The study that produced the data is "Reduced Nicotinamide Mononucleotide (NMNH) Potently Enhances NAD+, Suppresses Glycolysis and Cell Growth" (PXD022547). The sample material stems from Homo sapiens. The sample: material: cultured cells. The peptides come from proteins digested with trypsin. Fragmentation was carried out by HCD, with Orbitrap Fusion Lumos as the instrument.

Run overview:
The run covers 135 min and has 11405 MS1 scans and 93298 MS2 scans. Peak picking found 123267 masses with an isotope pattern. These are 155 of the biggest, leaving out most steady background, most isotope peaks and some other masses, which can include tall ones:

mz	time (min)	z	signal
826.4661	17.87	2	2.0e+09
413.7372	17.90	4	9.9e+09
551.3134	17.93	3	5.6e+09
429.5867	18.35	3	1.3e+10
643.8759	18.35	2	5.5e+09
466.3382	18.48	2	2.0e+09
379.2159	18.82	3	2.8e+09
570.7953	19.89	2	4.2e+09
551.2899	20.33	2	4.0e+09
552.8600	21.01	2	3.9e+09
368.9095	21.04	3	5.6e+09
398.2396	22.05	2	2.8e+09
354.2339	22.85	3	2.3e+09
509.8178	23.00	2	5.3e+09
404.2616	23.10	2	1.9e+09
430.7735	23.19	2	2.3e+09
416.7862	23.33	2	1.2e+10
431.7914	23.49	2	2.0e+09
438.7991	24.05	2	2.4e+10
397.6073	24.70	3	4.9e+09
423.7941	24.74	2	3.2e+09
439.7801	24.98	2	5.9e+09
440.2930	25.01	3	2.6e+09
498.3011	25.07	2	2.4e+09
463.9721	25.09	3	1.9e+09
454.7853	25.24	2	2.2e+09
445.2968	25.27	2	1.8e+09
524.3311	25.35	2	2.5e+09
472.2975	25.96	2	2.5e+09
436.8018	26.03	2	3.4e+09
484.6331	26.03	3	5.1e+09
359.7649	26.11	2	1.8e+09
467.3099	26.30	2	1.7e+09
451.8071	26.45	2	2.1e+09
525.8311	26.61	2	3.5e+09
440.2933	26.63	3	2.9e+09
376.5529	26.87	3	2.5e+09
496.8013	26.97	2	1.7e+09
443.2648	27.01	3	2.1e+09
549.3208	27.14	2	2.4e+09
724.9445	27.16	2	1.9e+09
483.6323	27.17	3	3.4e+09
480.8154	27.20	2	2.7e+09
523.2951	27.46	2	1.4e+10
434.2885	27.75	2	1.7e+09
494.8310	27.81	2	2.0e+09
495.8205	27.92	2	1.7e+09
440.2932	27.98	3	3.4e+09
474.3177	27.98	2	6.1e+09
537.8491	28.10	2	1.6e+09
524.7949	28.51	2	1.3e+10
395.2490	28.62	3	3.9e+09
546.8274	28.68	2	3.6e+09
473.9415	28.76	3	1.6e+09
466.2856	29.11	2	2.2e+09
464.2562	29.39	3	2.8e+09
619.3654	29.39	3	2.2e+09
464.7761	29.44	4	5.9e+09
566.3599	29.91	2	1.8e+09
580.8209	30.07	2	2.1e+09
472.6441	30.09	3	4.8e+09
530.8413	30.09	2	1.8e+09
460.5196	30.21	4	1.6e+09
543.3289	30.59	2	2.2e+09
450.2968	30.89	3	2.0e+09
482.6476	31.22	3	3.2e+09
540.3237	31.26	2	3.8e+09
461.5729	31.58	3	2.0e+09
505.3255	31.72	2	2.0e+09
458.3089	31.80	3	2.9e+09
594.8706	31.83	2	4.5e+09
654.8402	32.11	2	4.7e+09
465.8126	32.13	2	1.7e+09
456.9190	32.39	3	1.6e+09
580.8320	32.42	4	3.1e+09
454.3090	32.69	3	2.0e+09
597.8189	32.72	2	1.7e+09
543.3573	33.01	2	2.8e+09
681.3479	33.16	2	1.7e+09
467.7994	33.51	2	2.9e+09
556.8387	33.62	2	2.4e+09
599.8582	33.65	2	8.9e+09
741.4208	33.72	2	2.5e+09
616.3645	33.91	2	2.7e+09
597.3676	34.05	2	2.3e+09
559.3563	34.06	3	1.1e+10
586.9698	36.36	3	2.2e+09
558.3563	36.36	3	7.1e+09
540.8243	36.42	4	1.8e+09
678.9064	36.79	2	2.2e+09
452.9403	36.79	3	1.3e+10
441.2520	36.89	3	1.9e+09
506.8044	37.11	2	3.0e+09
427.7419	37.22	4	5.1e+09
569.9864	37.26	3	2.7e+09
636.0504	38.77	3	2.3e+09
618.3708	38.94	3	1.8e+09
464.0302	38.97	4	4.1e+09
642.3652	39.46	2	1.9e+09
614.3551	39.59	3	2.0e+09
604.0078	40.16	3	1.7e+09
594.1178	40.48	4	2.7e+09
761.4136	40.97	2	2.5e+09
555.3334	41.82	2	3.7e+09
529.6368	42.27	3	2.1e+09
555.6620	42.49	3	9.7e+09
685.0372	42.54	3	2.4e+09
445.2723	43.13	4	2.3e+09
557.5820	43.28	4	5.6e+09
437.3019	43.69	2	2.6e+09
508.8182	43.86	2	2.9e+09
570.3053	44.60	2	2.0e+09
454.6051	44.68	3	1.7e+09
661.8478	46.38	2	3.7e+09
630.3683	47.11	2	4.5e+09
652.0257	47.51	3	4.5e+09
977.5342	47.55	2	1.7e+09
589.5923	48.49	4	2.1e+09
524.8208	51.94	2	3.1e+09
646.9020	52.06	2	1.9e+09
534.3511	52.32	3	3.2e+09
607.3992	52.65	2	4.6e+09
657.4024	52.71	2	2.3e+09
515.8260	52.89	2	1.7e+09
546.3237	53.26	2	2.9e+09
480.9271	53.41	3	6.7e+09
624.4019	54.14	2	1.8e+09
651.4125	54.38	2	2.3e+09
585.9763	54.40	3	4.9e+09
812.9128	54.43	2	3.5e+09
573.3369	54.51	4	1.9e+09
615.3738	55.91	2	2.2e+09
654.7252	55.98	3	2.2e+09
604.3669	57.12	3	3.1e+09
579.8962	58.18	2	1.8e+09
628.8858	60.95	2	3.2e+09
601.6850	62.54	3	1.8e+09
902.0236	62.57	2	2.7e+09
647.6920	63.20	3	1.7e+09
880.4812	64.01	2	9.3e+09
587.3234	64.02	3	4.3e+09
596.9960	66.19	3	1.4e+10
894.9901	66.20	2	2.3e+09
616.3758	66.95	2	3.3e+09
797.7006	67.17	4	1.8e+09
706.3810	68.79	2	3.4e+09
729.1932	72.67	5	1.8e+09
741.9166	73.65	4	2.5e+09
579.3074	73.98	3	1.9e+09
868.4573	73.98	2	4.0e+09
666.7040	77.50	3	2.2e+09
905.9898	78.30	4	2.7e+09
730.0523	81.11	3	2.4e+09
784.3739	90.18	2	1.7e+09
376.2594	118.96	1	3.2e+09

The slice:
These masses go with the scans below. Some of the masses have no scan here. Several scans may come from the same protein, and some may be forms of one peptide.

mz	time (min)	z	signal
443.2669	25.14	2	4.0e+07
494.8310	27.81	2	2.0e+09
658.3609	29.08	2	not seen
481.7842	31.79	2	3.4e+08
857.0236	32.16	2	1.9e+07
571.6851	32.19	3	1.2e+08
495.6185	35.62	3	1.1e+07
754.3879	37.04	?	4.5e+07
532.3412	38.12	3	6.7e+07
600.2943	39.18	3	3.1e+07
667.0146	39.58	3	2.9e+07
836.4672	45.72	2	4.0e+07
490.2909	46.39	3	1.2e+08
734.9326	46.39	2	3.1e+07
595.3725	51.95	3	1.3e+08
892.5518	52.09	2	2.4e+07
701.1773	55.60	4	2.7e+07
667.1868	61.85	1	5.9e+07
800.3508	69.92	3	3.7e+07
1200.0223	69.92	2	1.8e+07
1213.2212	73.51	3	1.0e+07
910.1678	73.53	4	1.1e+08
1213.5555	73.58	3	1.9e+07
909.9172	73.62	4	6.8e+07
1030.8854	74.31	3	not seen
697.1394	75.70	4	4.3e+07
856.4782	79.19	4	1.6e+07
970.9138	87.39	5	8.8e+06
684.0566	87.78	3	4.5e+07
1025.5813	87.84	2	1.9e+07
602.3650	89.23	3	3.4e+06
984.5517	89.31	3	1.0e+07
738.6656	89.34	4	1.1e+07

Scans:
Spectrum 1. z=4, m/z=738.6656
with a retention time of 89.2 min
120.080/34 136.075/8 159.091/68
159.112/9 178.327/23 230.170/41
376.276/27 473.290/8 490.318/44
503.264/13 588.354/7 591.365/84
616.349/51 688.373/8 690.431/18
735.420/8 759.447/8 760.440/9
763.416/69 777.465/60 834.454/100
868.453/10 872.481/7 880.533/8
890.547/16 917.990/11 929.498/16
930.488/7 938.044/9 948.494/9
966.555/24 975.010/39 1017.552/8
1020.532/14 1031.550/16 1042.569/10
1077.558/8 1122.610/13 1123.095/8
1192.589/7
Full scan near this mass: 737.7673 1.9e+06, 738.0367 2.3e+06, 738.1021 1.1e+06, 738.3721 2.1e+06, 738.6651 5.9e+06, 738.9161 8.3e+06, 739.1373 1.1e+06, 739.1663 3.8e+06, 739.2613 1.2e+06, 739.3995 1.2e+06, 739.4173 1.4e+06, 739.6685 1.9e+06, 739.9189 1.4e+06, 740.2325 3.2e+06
Peptide: (tmt)-DGTLFAWGN(deam)GEK(tmt)VNIISVTNK(tmt), probability 98%
From: Eukaryotic translation initiation factor 2A (EIF2A, Q9BY44)
Annotated peaks:
  376.276 y1
  490.318 y2
  591.365 y3
  690.431 y4
  777.465 y5
  890.547 y6
  880.533 y12++
  938.044 y13++
  966.555 y14++
  503.264 b3
  616.349 b4
  763.416 b5
  834.454 b6
  1020.532 b7
  1077.558 b8
  1192.589 b9
  868.453 b12++
  917.990 b13++
  975.010 b14++
  1031.550 b15++
  473.290 y2-NH3
  759.447 y5-H2O
  760.440 y5-NH3
  1122.610 b17-H2O++
  1123.095 b17-NH3++
  588.354 a4
  735.420 a5
  120.080 Imm-F
  159.091 Imm-W
  230.170 intact tag

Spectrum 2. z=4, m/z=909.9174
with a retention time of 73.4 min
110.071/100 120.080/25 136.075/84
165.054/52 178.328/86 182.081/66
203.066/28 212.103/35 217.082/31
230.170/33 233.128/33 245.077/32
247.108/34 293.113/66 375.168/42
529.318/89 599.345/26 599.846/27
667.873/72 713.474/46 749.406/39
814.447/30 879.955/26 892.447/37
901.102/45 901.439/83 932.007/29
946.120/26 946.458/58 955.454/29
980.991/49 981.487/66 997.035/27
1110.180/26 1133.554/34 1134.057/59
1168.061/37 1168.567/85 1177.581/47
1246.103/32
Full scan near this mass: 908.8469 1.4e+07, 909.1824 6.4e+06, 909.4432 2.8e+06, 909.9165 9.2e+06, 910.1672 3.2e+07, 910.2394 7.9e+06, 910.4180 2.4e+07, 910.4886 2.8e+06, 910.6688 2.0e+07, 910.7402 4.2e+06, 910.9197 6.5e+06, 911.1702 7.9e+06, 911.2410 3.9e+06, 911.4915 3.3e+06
Peptide: (tmt)-AIDGLDRNLHYFNSDSFASHPNYPYSDEY, probability 90%
From: Aldo-keto reductase family 1 member C3 (AKR1C3, P42330)
Annotated peaks:
  182.081 y1
  529.318 b3
  814.447 b6
  599.345 b9++
  667.873 b10++
  749.406 b11++
  879.955 b13++
  980.991 b15++
  1133.554 b18++
  901.102 b22+++
  955.454 b23+++
  293.113 y2-H2O
  1168.061 b19-H2O++
  1168.567 b19-NH3++
  203.066 internal SD
  212.103 internal PN
  217.082 internal DE-CO
  245.077 internal DE
  375.168 internal PNY
  110.071 Imm-H
  120.080 Imm-F
  136.075 Imm-Y
  230.170 intact tag
  599.846 b9++ isotope
  901.439 b22+++ isotope
  981.487 b15++ isotope
  1134.057 b18++ isotope

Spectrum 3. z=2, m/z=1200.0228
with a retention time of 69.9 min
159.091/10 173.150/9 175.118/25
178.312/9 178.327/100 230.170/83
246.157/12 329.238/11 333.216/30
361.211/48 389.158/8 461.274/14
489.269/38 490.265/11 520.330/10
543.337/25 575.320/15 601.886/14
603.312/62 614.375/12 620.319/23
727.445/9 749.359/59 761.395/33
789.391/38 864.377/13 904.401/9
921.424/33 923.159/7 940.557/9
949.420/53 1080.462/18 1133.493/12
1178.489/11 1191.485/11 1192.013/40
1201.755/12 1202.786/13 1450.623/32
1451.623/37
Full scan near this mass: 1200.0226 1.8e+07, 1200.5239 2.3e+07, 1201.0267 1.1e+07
Peptide: (tmt)-MQNWC(cam)PSWSEDETLC(cam)AR, probability 99%
From: Eukaryotic translation initiation factor 2A (EIF2A, Q9BY44)
Annotated peaks:
  175.118 y1
  246.157 y2
  620.319 y5
  749.359 y6
  1080.462 y9
  1450.623 y12
  361.211 b1
  489.269 b2
  603.312 b3
  789.391 b4
  949.420 b5
  389.158 y3-NH3
  333.216 a1
  461.274 a2
  575.320 a3
  761.395 a4
  921.424 a5
  159.091 Imm-W
  230.170 intact tag
  1451.623 y12 isotope

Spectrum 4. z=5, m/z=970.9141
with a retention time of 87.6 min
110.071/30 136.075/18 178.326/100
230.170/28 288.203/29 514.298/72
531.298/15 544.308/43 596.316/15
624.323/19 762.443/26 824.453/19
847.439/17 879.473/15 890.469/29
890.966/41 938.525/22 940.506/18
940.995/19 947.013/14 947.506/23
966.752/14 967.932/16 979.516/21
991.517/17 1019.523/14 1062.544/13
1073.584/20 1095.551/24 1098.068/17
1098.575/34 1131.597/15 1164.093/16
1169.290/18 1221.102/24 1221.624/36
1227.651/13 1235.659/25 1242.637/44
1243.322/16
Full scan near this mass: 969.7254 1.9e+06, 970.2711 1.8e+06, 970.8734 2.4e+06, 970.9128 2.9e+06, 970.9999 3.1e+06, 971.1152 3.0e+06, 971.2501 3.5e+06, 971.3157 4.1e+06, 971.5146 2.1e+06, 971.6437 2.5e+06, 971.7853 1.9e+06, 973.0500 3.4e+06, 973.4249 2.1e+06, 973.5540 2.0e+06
Peptide: (tmt)-WQPPLSHN(deam)GVLTGYVLSYHPLDEGGK(tmt)GQLSFNLRDPELR as its M+1 isotope, probability 55%; something unlisted, probability 45%
From: Neural cell adhesion molecule L1 (L1CAM, P32004), if the peptide is right
Annotated peaks:
  288.203 y2
  514.298 y4
  1235.659 y20++
  544.308 b2
  938.525 b6
  624.323 b9++
  890.966 b14++
  940.506 b15++
  110.071 Imm-H
  136.075 Imm-Y
  230.170 intact tag

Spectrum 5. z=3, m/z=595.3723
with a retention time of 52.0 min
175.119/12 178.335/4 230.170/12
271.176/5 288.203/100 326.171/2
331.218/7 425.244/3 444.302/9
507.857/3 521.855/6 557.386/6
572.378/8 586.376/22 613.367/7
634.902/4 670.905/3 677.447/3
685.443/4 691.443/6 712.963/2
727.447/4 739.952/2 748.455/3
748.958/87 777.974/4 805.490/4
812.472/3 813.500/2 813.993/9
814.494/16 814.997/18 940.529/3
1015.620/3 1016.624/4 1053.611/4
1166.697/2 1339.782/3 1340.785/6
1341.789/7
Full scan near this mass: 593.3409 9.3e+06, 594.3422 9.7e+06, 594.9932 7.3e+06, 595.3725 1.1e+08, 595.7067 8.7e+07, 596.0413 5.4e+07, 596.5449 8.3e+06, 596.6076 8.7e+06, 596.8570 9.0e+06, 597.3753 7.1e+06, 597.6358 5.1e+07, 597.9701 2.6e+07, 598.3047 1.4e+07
Peptide: (tmt)-TIIQK(tmt)EPIDLR, probability 99%
From: Neural cell adhesion molecule L1 (L1CAM, P32004)
Annotated peaks:
  175.119 y1
  288.203 y2
  613.367 y5
  670.905 y9++
  727.447 y10++
  331.218 b1
  444.302 b2
  557.386 b3
  685.443 b4
  521.855 b5++
  586.376 b6++
  634.902 b7++
  691.443 b8++
  748.958 b9++
  271.176 y2-NH3
  739.952 b9-H2O++
  326.171 internal PID
  230.170 intact tag

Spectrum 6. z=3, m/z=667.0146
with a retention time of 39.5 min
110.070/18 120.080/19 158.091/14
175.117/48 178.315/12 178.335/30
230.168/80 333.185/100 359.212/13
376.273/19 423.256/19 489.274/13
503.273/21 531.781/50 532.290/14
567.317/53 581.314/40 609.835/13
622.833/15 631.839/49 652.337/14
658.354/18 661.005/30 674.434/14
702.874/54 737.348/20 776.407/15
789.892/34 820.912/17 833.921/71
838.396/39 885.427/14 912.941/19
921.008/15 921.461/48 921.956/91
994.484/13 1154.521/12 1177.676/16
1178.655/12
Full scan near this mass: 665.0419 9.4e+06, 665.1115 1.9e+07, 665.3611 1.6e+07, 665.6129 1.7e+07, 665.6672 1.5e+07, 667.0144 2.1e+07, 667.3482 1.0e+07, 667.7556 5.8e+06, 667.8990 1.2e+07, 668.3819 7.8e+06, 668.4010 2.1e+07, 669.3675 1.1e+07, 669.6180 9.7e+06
Peptide: (tmt)-EK(tmt)EC(cam)GVTAAFDASR, probability 99%
From: Numb-like protein (NUMBL, Q9Y6R0)
Annotated peaks:
  175.117 y1
  333.185 y3
  737.348 y7
  838.396 y8
  994.484 y10
  1154.521 y11
  820.912 y13++
  359.212 b1
  423.256 b3++
  503.273 b4++
  531.781 b5++
  581.314 b6++
  631.839 b7++
  702.874 b9++
  776.407 b10++
  833.921 b11++
  158.091 y1-NH3
  622.833 b7-H2O++
  658.354 b8-H2O++
  661.005 precursor-H2O+++
  120.080 Imm-F
  230.168 intact tag

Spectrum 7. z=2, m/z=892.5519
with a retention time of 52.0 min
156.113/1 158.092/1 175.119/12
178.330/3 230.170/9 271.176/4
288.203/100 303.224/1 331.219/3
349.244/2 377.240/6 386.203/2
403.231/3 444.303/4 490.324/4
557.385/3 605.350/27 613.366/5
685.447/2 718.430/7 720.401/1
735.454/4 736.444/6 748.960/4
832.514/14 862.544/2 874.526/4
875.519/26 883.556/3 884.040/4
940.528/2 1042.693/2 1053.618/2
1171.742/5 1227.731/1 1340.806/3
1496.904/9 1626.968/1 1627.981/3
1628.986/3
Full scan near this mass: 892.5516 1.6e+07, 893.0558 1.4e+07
Same neutral mass as scan 5, in a different charge state and at about the same time. The peaks in common include that scan's b1, b2, b3, b4, b9++, y1, y2 and y5.
Peptide: (tmt)-TIIQK(tmt)EPIDLR, probability 99%
From: Neural cell adhesion molecule L1 (L1CAM, P32004)
Annotated peaks:
  175.119 y1
  288.203 y2
  403.231 y3
  613.366 y5
  1227.731 y8
  1340.806 y9
  331.219 b1
  444.303 b2
  557.385 b3
  685.447 b4
  1042.693 b5
  1171.742 b6
  1496.904 b9
  748.960 b9++
  158.092 y1-NH3
  271.176 y2-NH3
  386.203 y3-NH3
  605.350 y8-H2O++
  303.224 a1
  883.556 precursor-H2O++
  884.040 precursor-NH3++
  230.170 intact tag

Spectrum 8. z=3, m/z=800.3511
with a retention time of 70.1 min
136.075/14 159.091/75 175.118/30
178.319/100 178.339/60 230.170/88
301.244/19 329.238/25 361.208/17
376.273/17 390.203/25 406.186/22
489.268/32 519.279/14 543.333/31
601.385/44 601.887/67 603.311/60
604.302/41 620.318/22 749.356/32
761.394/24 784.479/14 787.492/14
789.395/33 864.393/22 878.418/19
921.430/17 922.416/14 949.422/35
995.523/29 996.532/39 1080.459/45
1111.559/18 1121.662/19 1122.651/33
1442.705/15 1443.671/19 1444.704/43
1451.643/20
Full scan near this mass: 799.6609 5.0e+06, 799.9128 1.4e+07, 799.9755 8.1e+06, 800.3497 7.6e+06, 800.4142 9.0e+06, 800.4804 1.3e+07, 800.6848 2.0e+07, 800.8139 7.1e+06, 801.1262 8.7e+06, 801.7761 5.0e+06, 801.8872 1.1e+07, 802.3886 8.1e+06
The same neutral mass as scan 3, at another charge and at about the same time. Recurring here: that scan's b2, b3, b4, b5, y1, y5, y6 and y9.
Peptide: (tmt)-MQNWC(cam)PSWSEDETLC(cam)AR, probability 99%
From: Eukaryotic translation initiation factor 2A (EIF2A, Q9BY44)
Annotated peaks:
  175.118 y1
  406.186 y3
  620.318 y5
  749.356 y6
  864.393 y7
  1080.459 y9
  361.208 b1
  489.268 b2
  603.311 b3
  789.395 b4
  949.422 b5
  761.394 a4
  921.430 a5
  159.091 Imm-W
  230.170 intact tag

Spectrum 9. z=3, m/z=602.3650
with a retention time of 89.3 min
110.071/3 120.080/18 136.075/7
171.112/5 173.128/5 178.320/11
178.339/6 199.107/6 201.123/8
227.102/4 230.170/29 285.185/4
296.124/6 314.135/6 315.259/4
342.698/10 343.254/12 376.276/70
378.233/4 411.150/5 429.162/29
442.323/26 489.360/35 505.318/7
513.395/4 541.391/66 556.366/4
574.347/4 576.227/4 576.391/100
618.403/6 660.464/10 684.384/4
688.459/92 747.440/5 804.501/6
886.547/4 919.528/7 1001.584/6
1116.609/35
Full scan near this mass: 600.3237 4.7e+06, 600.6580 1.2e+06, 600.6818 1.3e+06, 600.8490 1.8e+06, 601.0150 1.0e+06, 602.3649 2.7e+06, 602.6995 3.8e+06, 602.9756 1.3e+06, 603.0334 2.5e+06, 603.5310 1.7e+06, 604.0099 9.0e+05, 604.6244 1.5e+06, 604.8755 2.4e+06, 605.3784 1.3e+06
Peptide: (tmt)-LVVFPTDDISLK(tmt), probability 99%
From: Neural cell adhesion molecule L1 (L1CAM, P32004)
Annotated peaks:
  376.276 y1
  489.360 y2
  576.391 y3
  804.501 y5
  919.528 y6
  343.254 b1
  442.323 b2
  541.391 b3
  688.459 b4
  1001.584 b7
  1116.609 b8
  315.259 a1
  513.395 a3
  660.464 a4
  171.112 internal PT-CO
  173.128 internal IS-CO
  199.107 internal PT
  201.123 internal IS
  296.124 internal PTD-H2O
  314.135 internal PTD
  429.162 internal PTDD
  120.080 Imm-F
  230.170 intact tag

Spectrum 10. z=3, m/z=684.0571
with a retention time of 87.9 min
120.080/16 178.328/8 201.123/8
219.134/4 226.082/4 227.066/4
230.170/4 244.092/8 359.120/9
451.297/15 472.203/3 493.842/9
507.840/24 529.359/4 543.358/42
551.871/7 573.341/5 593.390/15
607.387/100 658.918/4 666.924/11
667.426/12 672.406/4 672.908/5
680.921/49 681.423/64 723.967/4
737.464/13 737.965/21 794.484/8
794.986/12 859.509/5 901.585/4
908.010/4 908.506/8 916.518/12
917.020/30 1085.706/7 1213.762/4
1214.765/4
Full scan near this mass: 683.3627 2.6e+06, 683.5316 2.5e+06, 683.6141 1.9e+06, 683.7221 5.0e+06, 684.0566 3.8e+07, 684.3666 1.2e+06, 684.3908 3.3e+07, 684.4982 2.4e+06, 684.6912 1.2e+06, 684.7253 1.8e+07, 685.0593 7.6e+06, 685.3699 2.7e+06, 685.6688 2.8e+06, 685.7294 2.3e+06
Peptide: (tmt)-SK(tmt)LNLAQFLNEDLS, probability 99%
From: Condensin complex subunit 3 (NCAPG, Q9BPX3)
Annotated peaks:
  219.134 y2
  901.585 b4
  451.297 b4++
  507.840 b5++
  1085.706 b6
  543.358 b6++
  1213.762 b7
  607.387 b7++
  680.921 b8++
  737.464 b9++
  794.484 b10++
  916.518 b12++
  201.123 y2-H2O
  672.406 b8-NH3++
  908.010 b12-NH3++
  226.082 internal NE-H2O
  244.092 internal NE
  359.120 internal NED
  472.203 internal LNED
  120.080 Imm-F
  230.170 intact tag
  672.908 b8-NH3++ isotope
  681.423 b8++ isotope
  737.965 b9++ isotope
  794.986 b10++ isotope
  908.506 b12-NH3++ isotope
  1214.765 b7 isotope

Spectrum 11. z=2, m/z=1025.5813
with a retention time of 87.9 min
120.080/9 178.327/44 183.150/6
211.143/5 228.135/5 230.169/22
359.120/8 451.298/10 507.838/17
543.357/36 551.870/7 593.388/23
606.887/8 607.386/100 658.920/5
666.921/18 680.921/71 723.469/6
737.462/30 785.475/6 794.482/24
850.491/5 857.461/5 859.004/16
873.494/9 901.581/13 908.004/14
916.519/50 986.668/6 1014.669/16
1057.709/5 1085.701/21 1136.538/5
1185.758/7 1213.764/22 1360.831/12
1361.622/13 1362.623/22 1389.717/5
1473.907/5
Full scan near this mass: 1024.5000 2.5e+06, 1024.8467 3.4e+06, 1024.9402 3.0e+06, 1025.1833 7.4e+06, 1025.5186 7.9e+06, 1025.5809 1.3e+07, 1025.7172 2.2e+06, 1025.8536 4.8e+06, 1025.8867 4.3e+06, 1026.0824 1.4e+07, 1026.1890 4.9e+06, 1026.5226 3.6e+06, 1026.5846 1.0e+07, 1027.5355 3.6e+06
Same neutral mass as scan 10, in a different charge state and at about the same time. The peaks in common include that scan's b4, b6, b7, b7++, b8++, b9++, b10++ and b12++.
Peptide: (tmt)-SK(tmt)LNLAQFLNEDLS, probability 99%
From: Condensin complex subunit 3 (NCAPG, Q9BPX3)
Annotated peaks:
  901.581 b4
  1014.669 b5
  1085.701 b6
  1213.764 b7
  607.386 b7++
  1360.831 b8
  680.921 b8++
  1473.907 b9
  737.462 b9++
  794.482 b10++
  859.004 b11++
  916.519 b12++
  785.475 b10-H2O++
  850.491 b11-NH3++
  908.004 b12-NH3++
  986.668 a5
  1057.709 a6
  228.135 internal LN
  359.120 internal NED
  120.080 Imm-F
  230.169 intact tag

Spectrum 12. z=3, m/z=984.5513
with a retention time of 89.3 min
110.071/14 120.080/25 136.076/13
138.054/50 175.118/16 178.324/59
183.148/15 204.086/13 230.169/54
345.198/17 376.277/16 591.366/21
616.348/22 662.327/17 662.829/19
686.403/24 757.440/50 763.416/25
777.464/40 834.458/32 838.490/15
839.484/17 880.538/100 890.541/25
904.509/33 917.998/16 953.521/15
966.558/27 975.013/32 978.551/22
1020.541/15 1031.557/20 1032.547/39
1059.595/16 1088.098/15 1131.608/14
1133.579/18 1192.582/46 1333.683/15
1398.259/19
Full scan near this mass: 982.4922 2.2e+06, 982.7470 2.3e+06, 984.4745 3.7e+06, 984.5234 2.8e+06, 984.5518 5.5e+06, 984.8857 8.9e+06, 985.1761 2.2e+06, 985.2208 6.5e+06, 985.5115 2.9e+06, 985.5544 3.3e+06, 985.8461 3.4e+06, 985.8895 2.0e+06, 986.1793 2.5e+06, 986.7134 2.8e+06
Same neutral mass as scan 1, at another charge and at about the same time. Recurring here: scan 1's b14++, b15++, y1, y3, y5, y6, y12++ and y14++.
Peptide: (tmt)-DGTLFAWGN(deam)GEK(tmt)VNIISVTNK(tmt), probability 99%
From: Eukaryotic translation initiation factor 2A (EIF2A, Q9BY44)
Annotated peaks:
  376.277 y1
  591.366 y3
  777.464 y5
  890.541 y6
  880.538 y12++
  966.558 y14++
  1059.595 y15++
  345.198 b1
  616.348 b4
  763.416 b5
  834.458 b6
  1020.541 b7
  1192.582 b9
  917.998 b13++
  975.013 b14++
  1031.557 b15++
  1088.098 b16++
  1131.608 b17++
  978.551 precursor-H2O+++
  120.080 Imm-F
  230.169 intact tag

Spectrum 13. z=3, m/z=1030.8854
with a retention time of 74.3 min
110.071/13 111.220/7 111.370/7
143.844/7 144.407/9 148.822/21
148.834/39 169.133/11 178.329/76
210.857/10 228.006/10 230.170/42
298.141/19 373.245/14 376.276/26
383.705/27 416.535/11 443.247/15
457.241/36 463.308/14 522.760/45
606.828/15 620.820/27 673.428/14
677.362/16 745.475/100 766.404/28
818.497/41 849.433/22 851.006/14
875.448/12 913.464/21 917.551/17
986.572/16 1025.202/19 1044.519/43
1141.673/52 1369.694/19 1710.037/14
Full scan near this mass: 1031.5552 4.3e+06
Peptide: (tmt)-LNDGHFMPVLGFGTYAPPEVPRSK(tmt) as its M+3 isotope, probability 90%
From: Aldo-keto reductase family 1 member C3 (AKR1C3, P42330)
Annotated peaks:
  376.276 y1
  463.308 y2
  766.404 b5
  383.705 b5++
  457.241 b6++
  1044.519 b7
  522.760 b7++
  620.820 b9++
  677.362 b10++
  849.433 b14-H2O++
  110.071 Imm-H
  230.170 intact tag

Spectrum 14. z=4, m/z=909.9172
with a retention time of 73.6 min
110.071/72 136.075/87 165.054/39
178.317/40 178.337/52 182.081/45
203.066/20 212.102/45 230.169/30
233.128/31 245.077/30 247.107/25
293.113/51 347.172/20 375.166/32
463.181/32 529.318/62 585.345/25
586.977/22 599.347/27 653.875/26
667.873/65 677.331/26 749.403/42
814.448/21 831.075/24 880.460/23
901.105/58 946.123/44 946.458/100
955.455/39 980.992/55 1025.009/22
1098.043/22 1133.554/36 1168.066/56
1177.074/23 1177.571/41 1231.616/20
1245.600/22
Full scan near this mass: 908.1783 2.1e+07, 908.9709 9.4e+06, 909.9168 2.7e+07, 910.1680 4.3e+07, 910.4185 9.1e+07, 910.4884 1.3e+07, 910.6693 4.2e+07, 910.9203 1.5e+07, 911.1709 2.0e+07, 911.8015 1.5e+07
The same precursor as scan 2 and at about the same time. Shared peaks include scan 2's b9++, b10++, b11++, b15++, b18++, b22+++, b23+++ and y1.
Peptide: (tmt)-AIDGLDRNLHYFNSDSFASHPNYPYSDEY, probability 99%
From: Aldo-keto reductase family 1 member C3 (AKR1C3, P42330)
Annotated peaks:
  182.081 y1
  529.318 b3
  814.448 b6
  599.347 b9++
  667.873 b10++
  749.403 b11++
  586.977 b13+++
  980.992 b15++
  1098.043 b17++
  1133.554 b18++
  1177.074 b19++
  1245.600 b20++
  901.105 b22+++
  955.455 b23+++
  293.113 y2-H2O
  1168.066 b19-H2O++
  203.066 internal SD
  212.102 internal PN
  245.077 internal DE
  375.166 internal PNY
  463.181 internal PYSD
  110.071 Imm-H
  136.075 Imm-Y
  230.169 intact tag
  1177.571 b19++ isotope

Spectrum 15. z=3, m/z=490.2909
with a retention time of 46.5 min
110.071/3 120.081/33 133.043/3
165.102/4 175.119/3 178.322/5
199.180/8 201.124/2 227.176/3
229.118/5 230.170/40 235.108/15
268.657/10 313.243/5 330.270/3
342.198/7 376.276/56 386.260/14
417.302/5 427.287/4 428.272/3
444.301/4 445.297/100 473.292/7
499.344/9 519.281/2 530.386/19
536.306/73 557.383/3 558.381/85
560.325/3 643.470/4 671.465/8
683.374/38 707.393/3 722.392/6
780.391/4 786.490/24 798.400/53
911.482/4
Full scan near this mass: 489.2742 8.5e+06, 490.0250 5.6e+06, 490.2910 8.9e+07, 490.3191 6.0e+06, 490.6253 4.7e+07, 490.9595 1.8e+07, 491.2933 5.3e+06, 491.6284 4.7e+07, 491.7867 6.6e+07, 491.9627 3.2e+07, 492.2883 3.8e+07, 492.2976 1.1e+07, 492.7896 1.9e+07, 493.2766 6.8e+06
Peptide: SK(tmt)LLDFC(cam)K(tmt), probability 99%
From: Aldo-keto reductase family 1 member C3 (AKR1C3, P42330) (or a close relative)
Annotated peaks:
  376.276 y1
  536.306 y2
  268.657 y2++
  683.374 y3
  798.400 y4
  911.482 y5
  445.297 b2
  558.381 b3
  671.465 b4
  786.490 b5
  519.281 y2-NH3
  780.391 y4-H2O
  427.287 b2-H2O
  428.272 b2-NH3
  417.302 a2
  530.386 a3
  643.470 a4
  199.180 internal LL-CO
  201.124 internal LD-CO
  227.176 internal LL
  229.118 internal LD
  120.081 Imm-F
  133.043 Imm-C(cam)
  230.170 intact tag

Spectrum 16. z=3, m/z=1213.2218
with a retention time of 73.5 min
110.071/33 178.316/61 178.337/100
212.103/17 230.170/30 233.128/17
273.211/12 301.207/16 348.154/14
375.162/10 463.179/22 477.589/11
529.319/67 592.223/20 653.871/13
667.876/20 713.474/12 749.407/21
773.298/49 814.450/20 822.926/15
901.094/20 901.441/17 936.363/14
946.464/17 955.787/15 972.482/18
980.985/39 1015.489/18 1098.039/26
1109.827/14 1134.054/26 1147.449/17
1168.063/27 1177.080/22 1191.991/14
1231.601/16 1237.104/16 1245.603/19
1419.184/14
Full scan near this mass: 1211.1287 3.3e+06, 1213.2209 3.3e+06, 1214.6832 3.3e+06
Peptide: (tmt)-AIDGLDRNLHYFNSDSFASHPNYPYSDEY as its M+1 isotope, probability 90%
From: Aldo-keto reductase family 1 member C3 (AKR1C3, P42330)
Annotated peaks:
  773.298 y6
  936.363 y7
  1147.449 y9
  301.207 b1
  529.319 b3
  814.450 b6
  667.876 b10++
  749.407 b11++
  822.926 b12++
  980.985 b15++
  1098.039 b17++
  1177.080 b19++
  1245.603 b20++
  972.482 b15-NH3++
  1015.489 b16-H2O++
  1168.063 b19-H2O++
  1237.104 b20-NH3++
  273.211 a1
  212.103 internal PN
  348.154 internal PYS
  463.179 internal PYSD
  592.223 internal PYSDE
  110.071 Imm-H
  230.170 intact tag

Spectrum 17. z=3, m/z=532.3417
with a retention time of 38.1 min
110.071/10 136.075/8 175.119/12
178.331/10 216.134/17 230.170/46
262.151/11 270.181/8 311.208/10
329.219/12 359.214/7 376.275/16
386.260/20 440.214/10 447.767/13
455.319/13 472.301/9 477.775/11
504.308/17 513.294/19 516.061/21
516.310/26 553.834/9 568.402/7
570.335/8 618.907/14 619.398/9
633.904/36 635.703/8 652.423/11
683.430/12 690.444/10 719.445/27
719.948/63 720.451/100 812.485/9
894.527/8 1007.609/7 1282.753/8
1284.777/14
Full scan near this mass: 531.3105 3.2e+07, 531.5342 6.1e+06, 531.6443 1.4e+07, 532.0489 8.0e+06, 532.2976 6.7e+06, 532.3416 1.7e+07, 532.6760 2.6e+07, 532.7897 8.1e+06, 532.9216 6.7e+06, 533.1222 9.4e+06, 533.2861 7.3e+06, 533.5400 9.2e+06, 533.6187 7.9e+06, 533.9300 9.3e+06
Peptide: (tmt)-EAGK(tmt)VYLK(tmt), probability 85%; something unlisted, probability 15%
From: Core-binding factor subunit beta (CBFB, Q13951)
Annotated peaks:
  376.275 y1
  652.423 y3
  618.907 y7++
  359.214 b1
  472.301 b5++
  553.834 b6++
  136.075 Imm-Y
  230.170 intact tag

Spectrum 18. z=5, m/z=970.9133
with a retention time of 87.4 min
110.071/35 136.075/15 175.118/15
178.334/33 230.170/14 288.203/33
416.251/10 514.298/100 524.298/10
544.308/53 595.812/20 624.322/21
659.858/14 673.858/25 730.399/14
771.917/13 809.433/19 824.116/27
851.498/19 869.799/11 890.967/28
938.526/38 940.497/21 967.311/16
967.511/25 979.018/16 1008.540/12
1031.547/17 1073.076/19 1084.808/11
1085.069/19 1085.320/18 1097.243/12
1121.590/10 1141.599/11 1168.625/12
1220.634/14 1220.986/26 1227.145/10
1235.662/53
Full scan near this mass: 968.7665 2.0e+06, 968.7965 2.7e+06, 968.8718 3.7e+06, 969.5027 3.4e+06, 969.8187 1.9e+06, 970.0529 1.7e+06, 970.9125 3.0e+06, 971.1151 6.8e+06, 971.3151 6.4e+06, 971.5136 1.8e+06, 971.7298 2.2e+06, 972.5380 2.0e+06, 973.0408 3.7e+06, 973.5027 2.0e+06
Peptide: (tmt)-WQPPLSHN(deam)GVLTGYVLSYHPLDEGGK(tmt)GQLSFNLRDPELR as its M+1 isotope, probability 90%
From: Neural cell adhesion molecule L1 (L1CAM, P32004)
Annotated peaks:
  175.118 y1
  288.203 y2
  514.298 y4
  1073.076 y17++
  1235.662 y20++
  824.116 y20+++
  869.799 y21+++
  1097.243 y27+++
  1168.625 y29+++
  416.251 b1
  544.308 b2
  851.498 b5
  938.526 b6
  595.812 b8++
  624.322 b9++
  673.858 b10++
  730.399 b11++
  809.433 b13++
  890.967 b14++
  940.497 b15++
  1121.590 b27+++
  1141.599 y9-H2O
  1227.145 y20-NH3++
  771.917 b12-H2O++
  1031.547 b17-H2O++
  967.311 precursor-NH3^5
  110.071 Imm-H
  136.075 Imm-Y
  230.170 intact tag
  967.511 precursor-NH3^5 isotope

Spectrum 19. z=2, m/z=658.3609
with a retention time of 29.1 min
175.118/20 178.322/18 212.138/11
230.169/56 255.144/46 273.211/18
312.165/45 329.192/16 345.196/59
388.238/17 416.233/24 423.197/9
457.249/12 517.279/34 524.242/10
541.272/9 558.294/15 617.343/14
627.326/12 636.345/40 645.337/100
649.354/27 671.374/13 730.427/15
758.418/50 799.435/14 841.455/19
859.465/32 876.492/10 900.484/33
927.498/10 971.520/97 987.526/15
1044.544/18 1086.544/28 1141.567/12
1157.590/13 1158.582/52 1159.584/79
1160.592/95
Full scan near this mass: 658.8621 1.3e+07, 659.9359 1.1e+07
Peptide: (tmt)-DATQITQGPR, probability 99%
From: Neural cell adhesion molecule L1 (L1CAM, P32004)
Annotated peaks:
  175.118 y1
  329.192 y3
  457.249 y4
  558.294 y5
  671.374 y6
  799.435 y7
  900.484 y8
  971.520 y9
  345.196 b1
  416.233 b2
  517.279 b3
  645.337 b4
  758.418 b5
  859.465 b6
  987.526 b7
  1044.544 b8
  255.144 y2-NH3
  312.165 y3-NH3
  541.272 y5-NH3
  627.326 b4-H2O
  841.455 b6-H2O
  388.238 a2
  617.343 a4
  730.427 a5
  649.354 precursor-H2O++
  230.169 intact tag

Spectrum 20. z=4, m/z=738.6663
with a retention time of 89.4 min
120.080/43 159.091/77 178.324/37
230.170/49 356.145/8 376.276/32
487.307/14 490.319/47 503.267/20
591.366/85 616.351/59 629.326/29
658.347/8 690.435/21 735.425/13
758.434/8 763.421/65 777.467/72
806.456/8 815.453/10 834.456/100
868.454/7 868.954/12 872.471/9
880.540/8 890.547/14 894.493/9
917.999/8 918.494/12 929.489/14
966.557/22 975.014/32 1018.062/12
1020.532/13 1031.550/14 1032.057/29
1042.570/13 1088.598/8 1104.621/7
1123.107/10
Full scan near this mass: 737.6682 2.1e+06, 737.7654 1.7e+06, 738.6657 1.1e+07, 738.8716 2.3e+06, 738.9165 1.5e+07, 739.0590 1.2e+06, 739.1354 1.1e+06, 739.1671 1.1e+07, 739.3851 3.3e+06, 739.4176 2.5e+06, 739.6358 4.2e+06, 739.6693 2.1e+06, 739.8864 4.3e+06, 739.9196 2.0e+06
Same precursor as scan 1 and at about the same time. Shared peaks include scan 1's y1, y2, y3, y4, y5, y6, y12++ and y14++.
Peptide: (tmt)-DGTLFAWGN(deam)GEK(tmt)VNIISVTNK(tmt), probability 95%
From: Eukaryotic translation initiation factor 2A (EIF2A, Q9BY44)
Annotated peaks:
  376.276 y1
  490.319 y2
  591.366 y3
  690.435 y4
  777.467 y5
  890.547 y6
  880.540 y12++
  966.557 y14++
  503.267 b3
  616.351 b4
  763.421 b5
  834.456 b6
  1020.532 b7
  868.454 b12++
  917.999 b13++
  975.014 b14++
  1031.550 b15++
  1123.107 b17-NH3++
  735.425 a5
  806.456 a6
  487.307 internal EK(tmt)
  120.080 Imm-F
  159.091 Imm-W
  230.170 intact tag
  868.954 b12++ isotope
  918.494 b13++ isotope
  1032.057 b15++ isotope

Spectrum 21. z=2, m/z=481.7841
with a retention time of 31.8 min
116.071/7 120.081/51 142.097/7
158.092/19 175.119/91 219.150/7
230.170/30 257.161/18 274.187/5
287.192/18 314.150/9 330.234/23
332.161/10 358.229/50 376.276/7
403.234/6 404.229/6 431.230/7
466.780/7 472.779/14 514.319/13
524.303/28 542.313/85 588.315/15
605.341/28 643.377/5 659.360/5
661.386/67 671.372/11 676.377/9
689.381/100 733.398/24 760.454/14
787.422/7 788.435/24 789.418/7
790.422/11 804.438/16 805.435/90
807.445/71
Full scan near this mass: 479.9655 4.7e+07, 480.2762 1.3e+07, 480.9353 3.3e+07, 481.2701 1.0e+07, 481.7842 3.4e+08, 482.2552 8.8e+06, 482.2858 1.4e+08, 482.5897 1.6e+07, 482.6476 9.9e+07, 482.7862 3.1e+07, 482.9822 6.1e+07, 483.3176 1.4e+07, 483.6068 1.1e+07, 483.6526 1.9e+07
Peptide: (tmt)-GAPSFVR, probability 99%
From: Eukaryotic translation initiation factor 2A (EIF2A, Q9BY44)
Annotated peaks:
  175.119 y1
  274.187 y2
  605.341 y5
  676.377 y6
  287.192 b1
  358.229 b2
  542.313 b4
  689.381 b5
  158.092 y1-NH3
  257.161 y2-NH3
  404.229 y3-NH3
  588.315 y5-NH3
  524.303 b4-H2O
  671.372 b5-H2O
  330.234 a2
  514.319 a4
  661.386 a5
  472.779 precursor-H2O++
  314.150 internal PSF-H2O
  332.161 internal PSF
  431.230 internal PSFV
  120.081 Imm-F
  230.170 intact tag

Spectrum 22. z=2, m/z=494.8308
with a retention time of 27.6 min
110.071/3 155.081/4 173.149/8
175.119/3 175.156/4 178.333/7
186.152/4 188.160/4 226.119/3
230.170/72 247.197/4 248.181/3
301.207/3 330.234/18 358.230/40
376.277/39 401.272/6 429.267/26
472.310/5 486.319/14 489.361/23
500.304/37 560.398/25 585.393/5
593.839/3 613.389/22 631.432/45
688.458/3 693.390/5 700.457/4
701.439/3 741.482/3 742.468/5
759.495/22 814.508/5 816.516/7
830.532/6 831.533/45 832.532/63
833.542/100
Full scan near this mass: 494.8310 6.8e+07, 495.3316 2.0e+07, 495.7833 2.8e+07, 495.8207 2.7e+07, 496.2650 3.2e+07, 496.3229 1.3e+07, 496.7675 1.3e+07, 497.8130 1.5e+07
Peptide: no confident match

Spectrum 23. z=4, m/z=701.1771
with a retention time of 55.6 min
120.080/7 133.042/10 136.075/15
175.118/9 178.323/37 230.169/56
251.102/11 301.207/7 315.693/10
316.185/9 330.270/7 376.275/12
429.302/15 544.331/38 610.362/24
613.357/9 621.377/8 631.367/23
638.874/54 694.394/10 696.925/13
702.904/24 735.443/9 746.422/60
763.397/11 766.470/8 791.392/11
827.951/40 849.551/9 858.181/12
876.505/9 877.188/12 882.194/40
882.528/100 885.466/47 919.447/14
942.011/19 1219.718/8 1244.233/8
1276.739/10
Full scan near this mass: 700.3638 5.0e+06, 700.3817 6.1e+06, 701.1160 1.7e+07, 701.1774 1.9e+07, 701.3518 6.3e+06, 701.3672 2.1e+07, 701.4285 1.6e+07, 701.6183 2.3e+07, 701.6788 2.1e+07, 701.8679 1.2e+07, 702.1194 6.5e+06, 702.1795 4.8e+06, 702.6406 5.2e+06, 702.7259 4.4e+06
Peptide: (tmt)-AIEQLK(tmt)EQAATGK(tmt)QLEK(tmt), probability 90%
From: Eukaryotic translation initiation factor 2A (EIF2A, Q9BY44)
Annotated peaks:
  376.275 y1
  766.470 y10++
  301.207 b1
  735.443 b9++
  696.925 precursor-NH3++++
  230.169 intact tag

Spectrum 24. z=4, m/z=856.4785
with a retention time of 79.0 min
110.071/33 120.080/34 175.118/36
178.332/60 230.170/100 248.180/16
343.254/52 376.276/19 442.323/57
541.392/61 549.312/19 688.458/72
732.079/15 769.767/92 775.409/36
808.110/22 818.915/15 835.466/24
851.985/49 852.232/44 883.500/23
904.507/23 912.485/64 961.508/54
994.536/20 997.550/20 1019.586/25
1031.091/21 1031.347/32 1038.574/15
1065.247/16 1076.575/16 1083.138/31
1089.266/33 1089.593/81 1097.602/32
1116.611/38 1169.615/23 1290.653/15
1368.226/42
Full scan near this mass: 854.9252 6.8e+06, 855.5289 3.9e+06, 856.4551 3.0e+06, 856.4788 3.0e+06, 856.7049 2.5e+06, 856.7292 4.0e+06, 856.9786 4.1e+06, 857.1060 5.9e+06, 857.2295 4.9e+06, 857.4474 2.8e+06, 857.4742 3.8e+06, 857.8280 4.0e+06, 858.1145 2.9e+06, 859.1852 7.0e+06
Relative to scan 9, this peptide measures about 1617.81 Da heavier. Recurring here: scan 9's b1, b2, b3, b4 and b8.
Peptide: (tmt)-LVVFPTDDISLK(tmt)C(cam)EASGK(tmt)PEVQFR, probability 99%
From: Neural cell adhesion molecule L1 (L1CAM, P32004)
Annotated peaks:
  175.118 y1
  549.312 y4
  775.409 y6
  818.915 y12++
  997.550 y13++
  1097.602 y15++
  732.079 y15+++
  769.767 y16+++
  808.110 y17+++
  1368.226 y20++
  912.485 y20+++
  961.508 y21+++
  994.536 y22+++
  343.254 b1
  442.323 b2
  541.392 b3
  688.458 b4
  1116.611 b8
  1038.574 b14++
  883.500 b18+++
  120.080 Imm-F
  230.170 intact tag

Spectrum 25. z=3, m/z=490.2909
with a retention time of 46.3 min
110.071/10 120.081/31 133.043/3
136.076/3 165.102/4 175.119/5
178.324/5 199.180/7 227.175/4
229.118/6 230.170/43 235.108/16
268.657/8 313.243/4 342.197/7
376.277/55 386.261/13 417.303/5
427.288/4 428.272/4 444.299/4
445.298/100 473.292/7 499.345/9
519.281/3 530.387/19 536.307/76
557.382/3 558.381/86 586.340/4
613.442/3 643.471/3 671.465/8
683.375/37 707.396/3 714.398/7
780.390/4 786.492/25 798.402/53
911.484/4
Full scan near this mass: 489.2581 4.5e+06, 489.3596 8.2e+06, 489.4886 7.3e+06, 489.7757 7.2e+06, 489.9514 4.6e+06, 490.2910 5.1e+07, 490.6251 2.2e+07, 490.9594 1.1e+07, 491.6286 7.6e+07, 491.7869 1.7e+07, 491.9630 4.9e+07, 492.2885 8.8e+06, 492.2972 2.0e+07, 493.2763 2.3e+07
Same precursor as scan 15 and at about the same time. The peaks in common include scan 15's b4, b5, y1, y2, y2++, y3, y4 and y5.
Peptide: SK(tmt)LLDFC(cam)K(tmt), probability 99%
From: Aldo-keto reductase family 1 member C3 (AKR1C3, P42330) (or a close relative)
Annotated peaks:
  376.277 y1
  536.307 y2
  268.657 y2++
  683.375 y3
  798.402 y4
  911.484 y5
  342.197 y6+++
  445.298 b2
  558.381 b3
  671.465 b4
  786.492 b5
  519.281 y2-NH3
  780.390 y4-H2O
  427.288 b2-H2O
  428.272 b2-NH3
  417.303 a2
  530.387 a3
  643.471 a4
  199.180 internal LL-CO
  227.175 internal LL
  229.118 internal LD
  120.081 Imm-F
  133.043 Imm-C(cam)
  230.170 intact tag

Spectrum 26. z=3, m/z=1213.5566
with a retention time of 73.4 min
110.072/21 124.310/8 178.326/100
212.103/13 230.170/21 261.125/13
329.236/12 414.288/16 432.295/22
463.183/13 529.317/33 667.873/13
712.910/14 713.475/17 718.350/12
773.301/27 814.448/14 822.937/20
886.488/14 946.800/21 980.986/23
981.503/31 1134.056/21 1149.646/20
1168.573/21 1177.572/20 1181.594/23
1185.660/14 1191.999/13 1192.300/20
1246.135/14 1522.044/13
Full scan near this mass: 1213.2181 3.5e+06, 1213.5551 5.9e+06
Peptide: (tmt)-AIDGLDRNLHYFNSDSFASHPNYPYSDEY as its M+2 isotope, probability 90%
From: Aldo-keto reductase family 1 member C3 (AKR1C3, P42330)
Annotated peaks:
  773.301 y6
  414.288 b2
  529.317 b3
  814.448 b6
  667.873 b10++
  822.937 b12++
  980.986 b15++
  1168.573 b19-NH3++
  463.183 internal PYSD
  110.072 Imm-H
  230.170 intact tag

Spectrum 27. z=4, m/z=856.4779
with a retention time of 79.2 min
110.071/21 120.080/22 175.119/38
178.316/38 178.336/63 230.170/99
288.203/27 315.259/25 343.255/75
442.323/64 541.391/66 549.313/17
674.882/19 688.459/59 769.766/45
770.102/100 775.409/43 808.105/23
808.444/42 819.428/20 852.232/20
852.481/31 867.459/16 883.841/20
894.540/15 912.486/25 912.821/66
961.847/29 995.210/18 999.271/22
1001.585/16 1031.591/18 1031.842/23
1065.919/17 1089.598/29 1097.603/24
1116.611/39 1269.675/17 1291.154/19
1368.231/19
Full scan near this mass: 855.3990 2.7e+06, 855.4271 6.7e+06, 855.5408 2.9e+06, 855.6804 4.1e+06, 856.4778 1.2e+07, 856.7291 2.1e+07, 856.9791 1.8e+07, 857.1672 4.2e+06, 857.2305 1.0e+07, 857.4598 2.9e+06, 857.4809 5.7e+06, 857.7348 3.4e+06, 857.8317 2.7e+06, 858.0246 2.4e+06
Same precursor as scan 24 and at about the same time. The peaks in common include scan 24's y1, y4, y6, y15++, y16+++, y17+++, y20++ and y20+++.
Peptide: (tmt)-LVVFPTDDISLK(tmt)C(cam)EASGK(tmt)PEVQFR, probability 90%
From: Neural cell adhesion molecule L1 (L1CAM, P32004)
Annotated peaks:
  175.119 y1
  549.313 y4
  775.409 y6
  1097.603 y15++
  769.766 y16+++
  808.105 y17+++
  1368.231 y20++
  912.486 y20+++
  343.255 b1
  442.323 b2
  541.391 b3
  688.459 b4
  1001.585 b7
  1116.611 b8
  315.259 a1
  120.080 Imm-F
  230.170 intact tag
  770.102 y16+++ isotope
  808.444 y17+++ isotope
  912.821 y20+++ isotope

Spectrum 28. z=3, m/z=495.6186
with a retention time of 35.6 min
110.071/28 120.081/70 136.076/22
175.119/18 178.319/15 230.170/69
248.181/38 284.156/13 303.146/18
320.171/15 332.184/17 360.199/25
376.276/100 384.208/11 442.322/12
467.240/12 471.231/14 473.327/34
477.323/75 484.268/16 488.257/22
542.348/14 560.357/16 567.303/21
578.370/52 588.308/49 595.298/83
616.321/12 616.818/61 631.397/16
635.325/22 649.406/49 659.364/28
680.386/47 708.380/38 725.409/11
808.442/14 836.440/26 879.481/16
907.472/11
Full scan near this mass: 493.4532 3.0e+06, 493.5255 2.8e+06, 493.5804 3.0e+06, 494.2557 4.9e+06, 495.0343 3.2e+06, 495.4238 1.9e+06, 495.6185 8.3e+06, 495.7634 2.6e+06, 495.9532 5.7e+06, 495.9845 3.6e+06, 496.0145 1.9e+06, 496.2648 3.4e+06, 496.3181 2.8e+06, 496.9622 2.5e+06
Peptide: YRFQLQATTK(tmt), probability 99%
From: Neural cell adhesion molecule L1 (L1CAM, P32004)
Annotated peaks:
  376.276 y1
  477.323 y2
  578.370 y3
  649.406 y4
  320.171 b2
  467.240 b3
  595.298 b4
  708.380 b5
  836.440 b6
  907.472 b7
  560.357 y3-H2O
  631.397 y4-H2O
  303.146 b2-NH3
  567.303 a4
  680.386 a5
  808.442 a6
  879.481 a7
  120.081 Imm-F
  136.076 Imm-Y
  230.170 intact tag

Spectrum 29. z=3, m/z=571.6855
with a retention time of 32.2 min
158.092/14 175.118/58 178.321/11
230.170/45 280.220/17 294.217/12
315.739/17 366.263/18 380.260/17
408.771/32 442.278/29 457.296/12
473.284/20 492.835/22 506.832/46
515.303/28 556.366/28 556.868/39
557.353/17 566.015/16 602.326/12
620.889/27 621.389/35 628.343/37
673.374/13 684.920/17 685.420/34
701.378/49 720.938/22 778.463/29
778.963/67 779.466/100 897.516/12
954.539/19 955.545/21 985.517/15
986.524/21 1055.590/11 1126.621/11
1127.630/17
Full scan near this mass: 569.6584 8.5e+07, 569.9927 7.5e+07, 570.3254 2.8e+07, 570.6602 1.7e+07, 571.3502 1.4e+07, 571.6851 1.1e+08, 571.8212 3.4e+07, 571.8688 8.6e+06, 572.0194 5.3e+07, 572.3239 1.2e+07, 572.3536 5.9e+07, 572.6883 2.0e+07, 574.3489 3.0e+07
Peptide: (tmt)-K(tmt)ATGPVVEQAVR, probability 99%
From: Probable ATP-dependent RNA helicase DDX56 (DDX56, Q9NY93)
Annotated peaks:
  175.118 y1
  473.284 y4
  602.326 y5
  897.516 y8
  954.539 y9
  1055.590 y10
  1126.621 y11
  294.217 b1++
  380.260 b3++
  408.771 b4++
  457.296 b5++
  506.832 b6++
  556.366 b7++
  620.889 b8++
  684.920 b9++
  158.092 y1-NH3
  566.015 precursor-NH3+++
  230.170 intact tag
  621.389 b8++ isotope
  955.545 y9 isotope

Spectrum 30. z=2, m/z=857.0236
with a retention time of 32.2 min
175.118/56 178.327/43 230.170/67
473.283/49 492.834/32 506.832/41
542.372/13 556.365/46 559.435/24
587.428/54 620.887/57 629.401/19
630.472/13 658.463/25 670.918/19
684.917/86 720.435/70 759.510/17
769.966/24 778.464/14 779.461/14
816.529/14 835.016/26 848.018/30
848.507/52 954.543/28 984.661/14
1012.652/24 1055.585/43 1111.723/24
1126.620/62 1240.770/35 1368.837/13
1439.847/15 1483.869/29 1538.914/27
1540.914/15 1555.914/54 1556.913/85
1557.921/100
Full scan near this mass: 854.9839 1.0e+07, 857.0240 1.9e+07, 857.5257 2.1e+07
The same neutral mass as scan 29, in a different charge state and at about the same time. Recurring here: scan 29's b7++, b8++, b9++, y1, y4, y9, y10 and y11.
Peptide: (tmt)-K(tmt)ATGPVVEQAVR, probability 99%
From: Probable ATP-dependent RNA helicase DDX56 (DDX56, Q9NY93)
Annotated peaks:
  175.118 y1
  473.283 y4
  954.543 y9
  1055.585 y10
  1126.620 y11
  587.428 b1
  658.463 b2
  759.510 b3
  816.529 b4
  1012.652 b6
  506.832 b6++
  1111.723 b7
  556.365 b7++
  1240.770 b8
  620.887 b8++
  1368.837 b9
  684.917 b9++
  1439.847 b10
  720.435 b10++
  1538.914 b11
  769.966 b11++
  559.435 a1
  630.472 a2
  984.661 a6
  848.018 precursor-H2O++
  848.507 precursor-NH3++
  230.170 intact tag

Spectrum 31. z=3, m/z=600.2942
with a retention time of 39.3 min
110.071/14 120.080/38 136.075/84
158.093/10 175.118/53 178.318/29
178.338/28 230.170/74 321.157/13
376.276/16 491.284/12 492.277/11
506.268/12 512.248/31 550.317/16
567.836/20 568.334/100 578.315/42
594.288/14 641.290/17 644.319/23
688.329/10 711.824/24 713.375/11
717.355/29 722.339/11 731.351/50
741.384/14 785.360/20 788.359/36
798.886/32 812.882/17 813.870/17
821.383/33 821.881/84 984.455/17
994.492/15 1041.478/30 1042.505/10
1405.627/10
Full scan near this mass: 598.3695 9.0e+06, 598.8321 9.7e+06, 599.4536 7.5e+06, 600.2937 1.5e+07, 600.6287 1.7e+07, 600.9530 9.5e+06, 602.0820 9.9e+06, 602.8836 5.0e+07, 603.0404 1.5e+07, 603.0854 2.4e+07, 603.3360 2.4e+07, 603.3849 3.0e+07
Peptide: (tmt)-FGGSYGGRFESSYR, probability 99%
From: DBIRD complex subunit ZNF326 (ZNF326, Q5BKZ1)
Annotated peaks:
  175.118 y1
  512.248 y4
  641.290 y5
  788.359 y6
  711.824 y13++
  491.284 b3
  578.315 b4
  741.384 b5
  506.268 b8++
  644.319 b10++
  731.351 b12++
  812.882 b13++
  158.093 y1-NH3
  321.157 y2-NH3
  984.455 y8-NH3
  1041.478 y9-NH3
  1405.627 y13-NH3
  994.492 b8-NH3
  722.339 b12-H2O++
  550.317 a4
  594.288 precursor-H2O+++
  120.080 Imm-F
  136.075 Imm-Y
  230.170 intact tag

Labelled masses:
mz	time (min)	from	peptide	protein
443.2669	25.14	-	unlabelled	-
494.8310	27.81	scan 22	unlabelled	-
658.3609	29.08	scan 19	(tmt)-DATQITQGPR	L1CAM
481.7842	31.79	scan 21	(tmt)-GAPSFVR	EIF2A
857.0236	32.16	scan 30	(tmt)-K(tmt)ATGPVVEQAVR	DDX56
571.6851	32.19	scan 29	(tmt)-K(tmt)ATGPVVEQAVR	DDX56
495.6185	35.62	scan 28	YRFQLQATTK(tmt)	L1CAM
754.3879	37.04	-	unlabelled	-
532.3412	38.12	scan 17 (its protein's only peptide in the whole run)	(tmt)-EAGK(tmt)VYLK(tmt)	CBFB (rests on one peptide)
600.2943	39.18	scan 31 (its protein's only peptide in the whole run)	(tmt)-FGGSYGGRFESSYR	ZNF326 (rests on one peptide)
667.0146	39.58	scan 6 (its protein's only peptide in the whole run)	(tmt)-EK(tmt)EC(cam)GVTAAFDASR	NUMBL (rests on one peptide)
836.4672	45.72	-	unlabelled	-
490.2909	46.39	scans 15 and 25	SK(tmt)LLDFC(cam)K(tmt)	AKR1C3 (or a close relative)
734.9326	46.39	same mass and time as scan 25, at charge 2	SK(tmt)LLDFC(cam)K(tmt)	AKR1C3 (or a close relative)
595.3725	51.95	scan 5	(tmt)-TIIQK(tmt)EPIDLR	L1CAM
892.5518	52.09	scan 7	(tmt)-TIIQK(tmt)EPIDLR	L1CAM
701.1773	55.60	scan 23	(tmt)-AIEQLK(tmt)EQAATGK(tmt)QLEK(tmt)	EIF2A
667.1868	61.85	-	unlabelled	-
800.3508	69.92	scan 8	(tmt)-MQNWC(cam)PSWSEDETLC(cam)AR	EIF2A
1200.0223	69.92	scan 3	(tmt)-MQNWC(cam)PSWSEDETLC(cam)AR	EIF2A
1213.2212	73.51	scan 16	(tmt)-AIDGLDRNLHYFNSDSFASHPNYPYSDEY as its M+1 isotope	AKR1C3
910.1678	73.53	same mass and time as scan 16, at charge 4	(tmt)-AIDGLDRNLHYFNSDSFASHPNYPYSDEY as its M+1 isotope	AKR1C3
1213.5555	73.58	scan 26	(tmt)-AIDGLDRNLHYFNSDSFASHPNYPYSDEY as its M+2 isotope	AKR1C3
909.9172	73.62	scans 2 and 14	(tmt)-AIDGLDRNLHYFNSDSFASHPNYPYSDEY	AKR1C3
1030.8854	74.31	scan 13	(tmt)-LNDGHFMPVLGFGTYAPPEVPRSK(tmt) as its M+3 isotope	AKR1C3
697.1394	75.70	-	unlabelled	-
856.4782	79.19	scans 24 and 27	(tmt)-LVVFPTDDISLK(tmt)C(cam)EASGK(tmt)PEVQFR	L1CAM
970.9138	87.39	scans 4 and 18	(tmt)-WQPPLSHN(deam)GVLTGYVLSYHPLDEGGK(tmt)GQLSFNLRDPELR as its M+1 isotope	L1CAM
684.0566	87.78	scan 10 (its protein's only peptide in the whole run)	(tmt)-SK(tmt)LNLAQFLNEDLS	NCAPG (rests on one peptide)
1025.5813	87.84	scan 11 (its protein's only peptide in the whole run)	(tmt)-SK(tmt)LNLAQFLNEDLS	NCAPG (rests on one peptide)
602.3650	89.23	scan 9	(tmt)-LVVFPTDDISLK(tmt)	L1CAM
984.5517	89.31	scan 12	(tmt)-DGTLFAWGN(deam)GEK(tmt)VNIISVTNK(tmt)	EIF2A
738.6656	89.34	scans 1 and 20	(tmt)-DGTLFAWGN(deam)GEK(tmt)VNIISVTNK(tmt)	EIF2A

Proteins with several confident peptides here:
- Scans 1, 3, 8, 12, 20, 21 and 23: 4 peptides of Eukaryotic translation initiation factor 2A (EIF2A, Q9BY44). These scans cover residues 47-67, 128-144, 193-199 and 546-562 of its 585 residues.
- Scans 2, 13, 14, 15, 16, 25 and 26: 3 peptides of Aldo-keto reductase family 1 member C3 (AKR1C3, P42330). These scans cover residues 10-33, 200-207 and 295-323 of its 323 residues. 1 of the peptides could also come from a close relative.
- Scans 5, 7, 9, 18, 19, 24, 27 and 28: 6 peptides of Neural cell adhesion molecule L1 (L1CAM, P32004). These scans cover residues 45-68, 218-228, 516-525, 938-976 and 989-998 of its 1257 residues. Scan 4 may belong here too.